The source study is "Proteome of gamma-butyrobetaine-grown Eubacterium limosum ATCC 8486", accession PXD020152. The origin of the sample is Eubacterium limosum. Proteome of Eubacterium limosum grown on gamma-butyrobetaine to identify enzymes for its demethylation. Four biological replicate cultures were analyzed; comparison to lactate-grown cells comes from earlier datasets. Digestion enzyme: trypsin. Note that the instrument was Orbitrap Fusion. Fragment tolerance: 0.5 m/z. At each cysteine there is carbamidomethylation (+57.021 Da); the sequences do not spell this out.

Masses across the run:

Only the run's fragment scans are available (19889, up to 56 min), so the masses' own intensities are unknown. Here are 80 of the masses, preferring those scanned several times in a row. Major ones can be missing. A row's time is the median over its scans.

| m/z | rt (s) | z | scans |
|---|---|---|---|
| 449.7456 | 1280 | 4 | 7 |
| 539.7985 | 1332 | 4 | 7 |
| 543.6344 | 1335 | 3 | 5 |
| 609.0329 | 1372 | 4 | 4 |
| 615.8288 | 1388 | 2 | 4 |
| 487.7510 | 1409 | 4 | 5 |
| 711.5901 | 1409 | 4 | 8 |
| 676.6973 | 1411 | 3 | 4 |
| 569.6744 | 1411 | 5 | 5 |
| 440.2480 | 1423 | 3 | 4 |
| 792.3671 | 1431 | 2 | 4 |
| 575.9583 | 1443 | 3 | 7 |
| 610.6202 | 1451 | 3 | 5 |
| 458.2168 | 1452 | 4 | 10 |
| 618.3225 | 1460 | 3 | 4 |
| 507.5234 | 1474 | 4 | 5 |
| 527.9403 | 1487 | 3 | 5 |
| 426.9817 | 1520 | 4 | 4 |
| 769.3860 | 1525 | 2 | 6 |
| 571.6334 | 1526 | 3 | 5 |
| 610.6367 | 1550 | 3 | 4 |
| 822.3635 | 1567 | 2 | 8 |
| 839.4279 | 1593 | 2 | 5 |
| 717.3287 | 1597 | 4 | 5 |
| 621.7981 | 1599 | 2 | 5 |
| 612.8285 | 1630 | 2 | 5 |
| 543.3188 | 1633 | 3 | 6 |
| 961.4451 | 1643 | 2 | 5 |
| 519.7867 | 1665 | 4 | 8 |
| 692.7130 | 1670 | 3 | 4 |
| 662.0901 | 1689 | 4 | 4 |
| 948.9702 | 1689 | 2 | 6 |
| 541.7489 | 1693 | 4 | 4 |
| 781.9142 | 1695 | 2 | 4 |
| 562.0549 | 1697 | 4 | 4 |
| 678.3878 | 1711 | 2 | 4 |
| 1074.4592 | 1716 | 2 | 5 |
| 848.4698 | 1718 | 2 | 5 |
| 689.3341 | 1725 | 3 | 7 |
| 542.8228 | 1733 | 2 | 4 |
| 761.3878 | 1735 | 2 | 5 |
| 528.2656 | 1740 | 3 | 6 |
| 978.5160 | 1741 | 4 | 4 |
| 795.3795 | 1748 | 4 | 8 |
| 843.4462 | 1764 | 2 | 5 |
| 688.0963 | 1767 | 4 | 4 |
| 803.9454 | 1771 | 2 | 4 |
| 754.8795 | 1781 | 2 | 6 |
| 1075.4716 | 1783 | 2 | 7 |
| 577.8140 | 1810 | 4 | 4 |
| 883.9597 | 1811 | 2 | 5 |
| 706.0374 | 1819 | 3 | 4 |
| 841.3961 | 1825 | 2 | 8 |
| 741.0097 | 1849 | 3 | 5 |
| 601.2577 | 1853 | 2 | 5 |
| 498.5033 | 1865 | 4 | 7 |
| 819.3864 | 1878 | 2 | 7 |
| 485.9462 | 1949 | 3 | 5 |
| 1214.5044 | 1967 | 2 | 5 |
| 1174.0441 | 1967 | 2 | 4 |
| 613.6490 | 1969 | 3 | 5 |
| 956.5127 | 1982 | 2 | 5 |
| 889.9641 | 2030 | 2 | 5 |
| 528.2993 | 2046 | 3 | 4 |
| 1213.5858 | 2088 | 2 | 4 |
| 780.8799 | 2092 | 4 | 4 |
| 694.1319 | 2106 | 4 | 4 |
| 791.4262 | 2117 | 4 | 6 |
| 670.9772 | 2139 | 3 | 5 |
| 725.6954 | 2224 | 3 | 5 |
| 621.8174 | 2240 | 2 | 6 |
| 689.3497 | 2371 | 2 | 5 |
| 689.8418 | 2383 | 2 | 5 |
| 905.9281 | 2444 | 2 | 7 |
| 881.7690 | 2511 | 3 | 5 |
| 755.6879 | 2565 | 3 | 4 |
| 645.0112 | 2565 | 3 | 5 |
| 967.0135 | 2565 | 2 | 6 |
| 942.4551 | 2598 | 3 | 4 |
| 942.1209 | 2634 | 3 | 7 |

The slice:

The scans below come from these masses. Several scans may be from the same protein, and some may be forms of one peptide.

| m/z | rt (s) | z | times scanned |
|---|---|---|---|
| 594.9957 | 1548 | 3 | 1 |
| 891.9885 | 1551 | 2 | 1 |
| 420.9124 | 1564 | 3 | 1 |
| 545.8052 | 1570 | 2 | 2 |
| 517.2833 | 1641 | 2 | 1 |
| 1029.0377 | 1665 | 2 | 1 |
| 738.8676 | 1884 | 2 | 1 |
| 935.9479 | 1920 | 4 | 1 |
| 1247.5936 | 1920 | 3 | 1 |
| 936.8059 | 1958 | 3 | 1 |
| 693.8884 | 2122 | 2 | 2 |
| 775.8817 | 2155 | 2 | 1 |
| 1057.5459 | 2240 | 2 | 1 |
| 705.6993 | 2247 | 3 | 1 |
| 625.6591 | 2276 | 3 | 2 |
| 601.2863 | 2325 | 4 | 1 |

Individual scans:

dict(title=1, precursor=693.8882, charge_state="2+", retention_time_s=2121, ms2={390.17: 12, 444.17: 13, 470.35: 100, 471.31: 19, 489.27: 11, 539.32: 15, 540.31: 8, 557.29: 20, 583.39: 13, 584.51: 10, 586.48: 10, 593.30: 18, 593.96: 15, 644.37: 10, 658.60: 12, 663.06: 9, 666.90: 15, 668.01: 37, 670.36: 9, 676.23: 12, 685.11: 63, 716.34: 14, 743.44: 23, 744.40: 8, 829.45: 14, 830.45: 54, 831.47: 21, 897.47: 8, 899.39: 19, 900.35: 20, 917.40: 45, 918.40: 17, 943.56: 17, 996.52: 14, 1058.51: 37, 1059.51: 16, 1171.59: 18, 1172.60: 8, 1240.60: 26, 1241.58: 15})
Interpreted peaks:
444.17  b4
470.35  y4
471.31  y4 M+1
539.32  b5-H2O
557.29  b5
583.39  y5
586.48  y10^2
644.37  b6
685.11  precursor-H2O^2
743.44  y6
744.40  y6 M+1
830.45  y7
831.47  y7 M+1
899.39  b8-H2O
900.35  b8-NH3
917.40  b8
918.40  b8 M+1
943.56  y8
996.52  b9-H2O
1058.51  y9
1059.51  y9 M+1
1171.59  y10
1172.60  y10 M+1
1240.60  b11
1241.58  b11 M+1
Best match: NTLDLSCIPLLK
ID confidence: confident, 99%

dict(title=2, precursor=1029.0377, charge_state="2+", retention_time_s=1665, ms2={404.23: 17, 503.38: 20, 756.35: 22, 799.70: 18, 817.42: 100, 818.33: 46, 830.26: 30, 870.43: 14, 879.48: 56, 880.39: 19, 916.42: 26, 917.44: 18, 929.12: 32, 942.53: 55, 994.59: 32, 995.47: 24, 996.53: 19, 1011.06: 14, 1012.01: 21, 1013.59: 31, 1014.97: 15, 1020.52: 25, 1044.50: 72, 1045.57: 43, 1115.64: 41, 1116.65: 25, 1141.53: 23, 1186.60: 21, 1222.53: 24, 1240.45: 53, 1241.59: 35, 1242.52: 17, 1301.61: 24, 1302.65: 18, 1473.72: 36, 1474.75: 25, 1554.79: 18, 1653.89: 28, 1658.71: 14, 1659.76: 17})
Interpreted peaks: none
Best match: not identified

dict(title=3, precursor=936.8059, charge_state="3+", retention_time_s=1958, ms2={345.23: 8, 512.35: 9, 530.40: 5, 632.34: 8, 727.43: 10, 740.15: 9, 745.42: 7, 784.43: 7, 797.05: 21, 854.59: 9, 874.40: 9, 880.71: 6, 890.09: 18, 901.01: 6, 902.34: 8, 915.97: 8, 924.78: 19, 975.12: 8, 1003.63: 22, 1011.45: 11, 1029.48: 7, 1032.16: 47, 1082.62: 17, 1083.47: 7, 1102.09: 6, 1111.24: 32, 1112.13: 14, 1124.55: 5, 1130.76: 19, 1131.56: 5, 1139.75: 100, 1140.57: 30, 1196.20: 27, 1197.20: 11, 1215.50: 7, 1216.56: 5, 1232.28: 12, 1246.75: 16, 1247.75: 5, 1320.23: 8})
Interpreted peaks: none
Best match: unknown

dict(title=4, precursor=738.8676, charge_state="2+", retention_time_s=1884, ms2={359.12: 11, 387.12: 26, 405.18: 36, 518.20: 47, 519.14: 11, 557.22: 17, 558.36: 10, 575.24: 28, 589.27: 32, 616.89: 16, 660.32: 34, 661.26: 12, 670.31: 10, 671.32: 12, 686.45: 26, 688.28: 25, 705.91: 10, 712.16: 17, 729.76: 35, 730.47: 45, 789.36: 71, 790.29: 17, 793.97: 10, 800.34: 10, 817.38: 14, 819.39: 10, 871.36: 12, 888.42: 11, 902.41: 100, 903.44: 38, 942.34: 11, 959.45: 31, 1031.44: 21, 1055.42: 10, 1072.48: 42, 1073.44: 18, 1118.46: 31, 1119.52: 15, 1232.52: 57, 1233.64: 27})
Interpreted peaks:
359.12  b3
387.12  y3-H2O
405.18  y3
518.20  y4
519.14  y4 M+1
557.22  b5-H2O
575.24  b5
589.27  y5
616.89  y11^2
660.32  y6
661.26  y6 M+1
670.31  b6-H2O
671.32  b6-NH3
688.28  b6
729.76  precursor-H2O^2
789.36  y7
790.29  y7 M+1
800.34  b7-NH3
817.38  b7
871.36  b8-NH3
888.42  b8
902.41  y8
903.44  y8 M+1
942.34  b9-NH3
959.45  b9
1031.44  y9
1055.42  b10-NH3
1072.48  b10
1073.44  b10 M+1
1118.46  y10
1119.52  y10 M+1
1232.52  y11
1233.64  y11 M+1
Best match: MLNSEIEAAIEEK
ID confidence: confident, 99%

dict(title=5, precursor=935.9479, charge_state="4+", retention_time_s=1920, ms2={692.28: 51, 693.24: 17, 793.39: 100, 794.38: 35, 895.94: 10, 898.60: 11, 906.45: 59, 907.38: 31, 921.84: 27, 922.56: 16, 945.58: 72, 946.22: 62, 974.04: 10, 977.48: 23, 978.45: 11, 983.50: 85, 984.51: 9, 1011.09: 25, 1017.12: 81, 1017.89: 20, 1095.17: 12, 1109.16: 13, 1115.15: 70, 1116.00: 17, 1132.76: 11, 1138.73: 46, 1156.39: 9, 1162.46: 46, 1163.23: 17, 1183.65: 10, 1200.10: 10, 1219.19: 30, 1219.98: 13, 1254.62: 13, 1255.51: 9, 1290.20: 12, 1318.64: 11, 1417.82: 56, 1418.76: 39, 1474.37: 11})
Interpreted peaks:
692.28  y6
693.24  y6 M+1
793.39  y7
794.38  y7 M+1
906.45  y8
907.38  y8 M+1
921.84  b27^3
945.58  b28^3
977.48  y9
978.45  y9 M+1
983.50  b29^3
1017.12  b30^3
1115.15  y31^3
1138.73  y32^3
1162.46  y33^3
1200.10  y34^3
1417.82  b28^2
1474.37  b29^2
Best match: AAIAAGADGVMIEVHNKPEEALCDGDQAITPDAFDK with an M+1 precursor
ID confidence: possible, 60%
Alternatives: none of these (possible, 40%)

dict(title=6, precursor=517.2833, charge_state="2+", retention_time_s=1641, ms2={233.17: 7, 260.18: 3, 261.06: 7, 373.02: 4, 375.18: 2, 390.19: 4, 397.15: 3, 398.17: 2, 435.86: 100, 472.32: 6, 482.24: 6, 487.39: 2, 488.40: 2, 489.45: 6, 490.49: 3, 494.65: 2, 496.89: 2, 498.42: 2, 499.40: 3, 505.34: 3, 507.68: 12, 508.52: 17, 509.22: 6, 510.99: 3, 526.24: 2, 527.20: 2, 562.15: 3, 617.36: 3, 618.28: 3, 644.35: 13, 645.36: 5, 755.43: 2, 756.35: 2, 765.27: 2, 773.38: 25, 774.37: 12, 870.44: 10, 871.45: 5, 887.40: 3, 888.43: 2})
Interpreted peaks:
233.17  a2
260.18  y2
261.06  b2
390.19  b3
435.86  y8^2
472.32  y4
508.52  precursor-H2O^2
562.15  b5
644.35  y6
645.36  y6 M+1
755.43  y7-H2O
773.38  y7
774.37  b7
870.44  y8
871.45  y8 M+1
887.40  b8
Best match: YPEGDVLLK
ID confidence: confident, 99%

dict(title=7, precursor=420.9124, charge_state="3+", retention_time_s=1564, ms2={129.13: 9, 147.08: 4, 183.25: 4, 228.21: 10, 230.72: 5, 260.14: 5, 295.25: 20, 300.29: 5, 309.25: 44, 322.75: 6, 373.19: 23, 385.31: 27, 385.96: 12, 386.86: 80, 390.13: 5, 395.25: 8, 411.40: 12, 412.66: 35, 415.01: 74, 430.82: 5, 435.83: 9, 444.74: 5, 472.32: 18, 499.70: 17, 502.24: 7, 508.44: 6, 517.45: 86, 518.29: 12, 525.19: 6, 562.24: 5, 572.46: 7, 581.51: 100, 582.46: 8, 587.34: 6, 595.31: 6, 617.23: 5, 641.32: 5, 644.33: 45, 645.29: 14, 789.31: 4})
Compared with scan 6, the neutral mass is about 227.16 Da heavier. Recurring here: that scan's y2, y4 and y6. Shifted by that mass: scan 6's b3 to 617.23 (b5 here), b5 to 789.31 (b7 here).
Interpreted peaks:
129.13  y1-H2O
147.08  y1
228.21  b2
260.14  y2
300.29  b5-H2O^2
309.25  b5^2
322.75  y6^2
373.19  y3
395.25  b7^2
415.01  precursor-H2O^3
435.83  y8^2 or b8-H2O^2
444.74  b8^2
472.32  y4
517.45  y9^2
572.46  y10-H2O^2
581.51  y10^2
587.34  y5
617.23  b5
644.33  y6
645.29  y6 M+1
789.31  b7
Best match: VKYPEGDVLLK
ID confidence: confident, 99%

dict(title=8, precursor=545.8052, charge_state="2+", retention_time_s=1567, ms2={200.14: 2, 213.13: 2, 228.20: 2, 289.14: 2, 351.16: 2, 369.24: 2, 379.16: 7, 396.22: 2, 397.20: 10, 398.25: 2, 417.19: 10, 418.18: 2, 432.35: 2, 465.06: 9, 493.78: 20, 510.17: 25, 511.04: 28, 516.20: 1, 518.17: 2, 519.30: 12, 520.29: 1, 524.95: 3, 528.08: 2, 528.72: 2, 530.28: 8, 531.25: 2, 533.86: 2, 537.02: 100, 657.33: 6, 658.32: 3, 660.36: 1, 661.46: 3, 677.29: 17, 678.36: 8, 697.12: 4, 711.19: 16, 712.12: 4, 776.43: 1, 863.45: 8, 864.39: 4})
Interpreted peaks:
200.14  a2
228.20  b2
289.14  y2
396.22  b4-H2O
397.20  b4-NH3
398.25  b4-NH3 M+1
417.19  y3
418.18  y3 M+1
530.28  y4
531.25  y4 M+1
537.02  precursor-H2O^2
657.33  b6-NH3
658.32  b6-NH3 M+1
677.29  y5
678.36  y5 M+1
863.45  y7
864.39  y7 M+1
Best match: QVSVFIQNR
ID confidence: confident, 99%

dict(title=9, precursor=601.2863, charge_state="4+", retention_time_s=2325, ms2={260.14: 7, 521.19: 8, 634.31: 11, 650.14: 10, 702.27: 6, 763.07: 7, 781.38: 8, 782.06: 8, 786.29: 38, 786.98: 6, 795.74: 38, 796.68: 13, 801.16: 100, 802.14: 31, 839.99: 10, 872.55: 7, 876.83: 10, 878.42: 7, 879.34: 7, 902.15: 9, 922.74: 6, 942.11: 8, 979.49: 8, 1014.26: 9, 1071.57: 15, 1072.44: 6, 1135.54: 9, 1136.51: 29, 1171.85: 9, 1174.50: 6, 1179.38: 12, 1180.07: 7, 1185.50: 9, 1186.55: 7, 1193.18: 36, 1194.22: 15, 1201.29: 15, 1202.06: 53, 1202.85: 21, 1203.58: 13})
Interpreted peaks: none
Best match: not identified

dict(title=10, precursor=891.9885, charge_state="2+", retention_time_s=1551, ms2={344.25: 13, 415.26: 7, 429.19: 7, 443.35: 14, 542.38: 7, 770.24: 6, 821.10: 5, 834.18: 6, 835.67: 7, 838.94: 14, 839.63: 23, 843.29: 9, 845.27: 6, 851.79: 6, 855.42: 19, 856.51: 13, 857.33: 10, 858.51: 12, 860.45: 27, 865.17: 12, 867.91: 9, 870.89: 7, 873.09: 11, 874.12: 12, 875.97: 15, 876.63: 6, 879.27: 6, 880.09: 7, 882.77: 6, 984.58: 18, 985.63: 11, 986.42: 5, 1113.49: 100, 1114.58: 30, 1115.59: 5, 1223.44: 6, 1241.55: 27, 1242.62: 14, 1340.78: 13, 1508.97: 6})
Interpreted peaks:
344.25  b3
415.26  a4
443.35  b4
542.38  b5
770.24  y14^2
858.51  y7
1113.49  y10
1114.58  y10 M+1
1241.55  y11
1242.62  y11 M+1
1340.78  y12
1508.97  b14
Best match: MIVVVKPGTPEEEVQK
ID confidence: probable, 90%

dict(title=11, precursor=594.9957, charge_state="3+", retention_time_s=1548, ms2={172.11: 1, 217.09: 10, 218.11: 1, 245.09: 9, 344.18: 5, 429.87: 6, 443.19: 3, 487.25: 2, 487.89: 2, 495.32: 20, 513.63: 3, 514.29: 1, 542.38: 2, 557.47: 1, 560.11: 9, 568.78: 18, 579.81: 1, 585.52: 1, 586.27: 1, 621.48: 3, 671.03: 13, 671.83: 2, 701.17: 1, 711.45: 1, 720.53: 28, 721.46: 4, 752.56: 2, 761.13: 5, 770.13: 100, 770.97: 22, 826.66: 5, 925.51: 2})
The same neutral mass as scan 10, in a different charge state and at about the same time. Recurring here: that scan's b3, b4, b5 and y14^2.
Interpreted peaks:
217.09  a2
245.09  b2
344.18  b3
429.87  y7^2
443.19  b4
513.63  y14^3
542.38  b5
621.48  y11^2
671.03  y12^2
720.53  y13^2
770.13  y14^2
826.66  y15^2
925.51  b9
Best match: MIVVVKPGTPEEEVQK
ID confidence: confident, 99%

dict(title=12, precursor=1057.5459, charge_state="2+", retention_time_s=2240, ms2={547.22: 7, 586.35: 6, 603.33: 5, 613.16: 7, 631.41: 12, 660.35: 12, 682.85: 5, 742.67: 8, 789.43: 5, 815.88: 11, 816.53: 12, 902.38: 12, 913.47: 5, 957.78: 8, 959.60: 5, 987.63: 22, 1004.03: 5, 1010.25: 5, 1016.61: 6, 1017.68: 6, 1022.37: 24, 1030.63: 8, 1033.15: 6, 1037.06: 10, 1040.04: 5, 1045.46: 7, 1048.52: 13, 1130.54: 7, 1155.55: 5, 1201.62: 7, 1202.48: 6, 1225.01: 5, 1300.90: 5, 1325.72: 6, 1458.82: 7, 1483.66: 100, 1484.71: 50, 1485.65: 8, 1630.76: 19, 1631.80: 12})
Interpreted peaks:
547.22  y4
603.33  a6
631.41  b6
660.35  y5
742.67  y13^2
789.43  y6
815.88  y14^2
902.38  y7
913.47  b9
1022.37  y18^2
1048.52  precursor-H2O^2
1130.54  y9
1201.62  y10
1202.48  y10 M+1
1325.72  b13
1483.66  y13
1484.71  y13 M+1
1630.76  y14
1631.80  y14 M+1
Best match: AELGLFPGQALDLEIEQDR
ID confidence: confident, 99%

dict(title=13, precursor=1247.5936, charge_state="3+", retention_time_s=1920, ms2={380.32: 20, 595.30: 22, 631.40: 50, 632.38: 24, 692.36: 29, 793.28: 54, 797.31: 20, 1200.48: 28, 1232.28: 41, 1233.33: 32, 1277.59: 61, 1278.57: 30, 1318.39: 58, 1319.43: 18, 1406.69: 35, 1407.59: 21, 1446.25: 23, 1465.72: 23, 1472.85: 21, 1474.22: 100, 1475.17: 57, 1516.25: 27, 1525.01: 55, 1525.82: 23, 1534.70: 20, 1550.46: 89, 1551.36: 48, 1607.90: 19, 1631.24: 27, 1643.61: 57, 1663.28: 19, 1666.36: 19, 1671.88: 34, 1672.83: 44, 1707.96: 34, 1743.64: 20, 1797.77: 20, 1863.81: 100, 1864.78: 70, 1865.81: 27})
Interpreted peaks:
380.32  b5-H2O
595.30  y5
692.36  y6
793.28  y7
797.31  b10
1232.28  b24^2
1277.59  y12
1278.57  y12 M+1
1318.39  b26^2
1406.69  b15 or y25^2
1474.22  b29^2
1525.01  b30^2
1534.70  y14-H2O
1550.46  y28^2
1607.90  y29^2
1631.24  b32^2
1643.61  y30^2
1666.36  b33^2
1671.88  y31^2
1797.77  b35^2
1865.81  y17
Best match: AAIAAGADGVMIEVHNKPEEALCDGDQAITPDAFDK with an M+1 precursor
ID confidence: likely, 65%
Alternatives: AAIAAGADGVMIEVHN[Deamidated]KPEEALCDGDQAITPDAFDK (unlikely, 25%)

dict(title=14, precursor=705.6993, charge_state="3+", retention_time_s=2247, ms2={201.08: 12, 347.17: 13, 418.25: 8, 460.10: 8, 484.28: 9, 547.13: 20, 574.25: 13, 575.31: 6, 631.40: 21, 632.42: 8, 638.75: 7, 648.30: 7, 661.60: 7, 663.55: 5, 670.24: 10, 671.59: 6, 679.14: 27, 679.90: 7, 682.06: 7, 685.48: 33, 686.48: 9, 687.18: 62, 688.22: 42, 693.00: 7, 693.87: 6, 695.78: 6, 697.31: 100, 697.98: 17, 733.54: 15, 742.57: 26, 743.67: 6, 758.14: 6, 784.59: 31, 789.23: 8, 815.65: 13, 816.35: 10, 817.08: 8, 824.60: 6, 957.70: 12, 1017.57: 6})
Interpreted peaks:
201.08  b2
418.25  y3
484.28  b5
547.13  y4
631.40  b6
632.42  b6 M+1
663.55  b13^2
733.54  y13-H2O^2
742.57  y13^2
784.59  b15^2
789.23  y6
816.35  y14^2
957.70  y17^2
1017.57  y8
Best match: AELGLFPGQALDLEIEQDR with an M+1 precursor
ID confidence: probable, 90%

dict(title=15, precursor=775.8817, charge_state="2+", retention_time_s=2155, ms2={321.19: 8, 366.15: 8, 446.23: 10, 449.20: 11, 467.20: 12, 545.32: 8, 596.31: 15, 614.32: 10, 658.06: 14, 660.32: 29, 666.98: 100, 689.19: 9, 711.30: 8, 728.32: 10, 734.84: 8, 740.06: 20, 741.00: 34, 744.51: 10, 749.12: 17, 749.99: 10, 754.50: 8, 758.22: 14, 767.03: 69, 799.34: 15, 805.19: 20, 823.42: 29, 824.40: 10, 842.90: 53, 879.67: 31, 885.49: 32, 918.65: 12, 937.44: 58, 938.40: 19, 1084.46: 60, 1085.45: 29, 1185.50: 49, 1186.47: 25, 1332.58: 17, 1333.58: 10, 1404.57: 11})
Interpreted peaks:
366.15  b3
446.23  y4
449.20  b4-H2O
467.20  b4
545.32  y5
596.31  b5-H2O
614.32  b5
660.32  y6
666.98  y11^2
711.30  b6-NH3
728.32  b6
767.03  precursor-H2O^2
823.42  y7
824.40  y7 M+1
937.44  y8
938.40  y8 M+1
1084.46  y9
1085.45  y9 M+1
1185.50  y10
1186.47  y10 M+1
1332.58  y11
1333.58  y11 M+1
1404.57  b12
Best match: FAFTFNYDVEGLK
ID confidence: confident, 99%

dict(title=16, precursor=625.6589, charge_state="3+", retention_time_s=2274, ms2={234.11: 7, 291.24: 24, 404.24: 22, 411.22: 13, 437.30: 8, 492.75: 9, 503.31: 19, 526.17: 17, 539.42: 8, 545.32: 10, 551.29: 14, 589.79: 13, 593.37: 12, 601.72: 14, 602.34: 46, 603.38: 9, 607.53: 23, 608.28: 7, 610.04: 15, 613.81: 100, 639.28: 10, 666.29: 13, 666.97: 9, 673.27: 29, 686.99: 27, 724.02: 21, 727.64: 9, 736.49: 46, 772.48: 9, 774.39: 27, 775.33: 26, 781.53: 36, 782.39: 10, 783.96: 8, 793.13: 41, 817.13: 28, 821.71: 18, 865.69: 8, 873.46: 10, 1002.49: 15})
Interpreted peaks: none
Best match: no confident match

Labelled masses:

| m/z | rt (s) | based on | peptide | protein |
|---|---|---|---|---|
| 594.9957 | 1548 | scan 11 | MIVVVKPGTPEEEVQK | aroF |
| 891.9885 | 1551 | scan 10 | MIVVVKPGTPEEEVQK | aroF |
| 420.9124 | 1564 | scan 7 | VKYPEGDVLLK | DUF3786 domain-containing protein (A0AAC9QTW6) |
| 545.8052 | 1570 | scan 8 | QVSVFIQNR | Amino acid-binding protein (A0AAC9QV75) |
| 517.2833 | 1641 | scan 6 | YPEGDVLLK | DUF3786 domain-containing protein (A0AAC9QTW6) |
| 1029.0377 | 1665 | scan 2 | unlabelled | - |
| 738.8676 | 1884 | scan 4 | MLNSEIEAAIEEK | DUF3786 domain-containing protein (A0AAC9QTW6) |
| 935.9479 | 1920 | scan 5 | AAIAAGADGVMIEVHNKPEEALCDGDQAITPDAFDK with an M+1 precursor (uncertain) | aroF, if the peptide is right |
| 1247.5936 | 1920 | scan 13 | AAIAAGADGVMIEVHNKPEEALCDGDQAITPDAFDK with an M+1 precursor (uncertain) | aroF |
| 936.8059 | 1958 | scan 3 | unlabelled | - |
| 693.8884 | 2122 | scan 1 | NTLDLSCIPLLK | aroF |
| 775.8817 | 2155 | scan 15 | FAFTFNYDVEGLK | DUF3786 domain-containing protein (A0AAC9QTW6) |
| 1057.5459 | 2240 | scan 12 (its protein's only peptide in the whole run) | AELGLFPGQALDLEIEQDR | SpoVT-AbrB domain-containing protein (A0AAC9QSY8) (rests on one peptide) |
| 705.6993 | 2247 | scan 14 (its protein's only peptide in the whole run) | AELGLFPGQALDLEIEQDR with an M+1 precursor | SpoVT-AbrB domain-containing protein (A0AAC9QSY8) (rests on one peptide) |
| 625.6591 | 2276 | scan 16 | unlabelled | - |
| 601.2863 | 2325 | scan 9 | unlabelled | - |

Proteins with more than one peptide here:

- Scans 1, 10, 11 and 13: 3 peptides of 3-deoxy-7-phosphoheptulonate synthase (aroF, A0ABT5UUX8). These scans cover residues 1-16, 247-258 and 285-320 of its 336 residues. Scan 5 may belong here too.
- Scans 4, 6, 7 and 15: 4 peptides of DUF3786 domain-containing protein (B2M23_08380, A0AAC9QTW6). These scans cover residues 1-13, 61-71 and 125-137 of its 215 residues.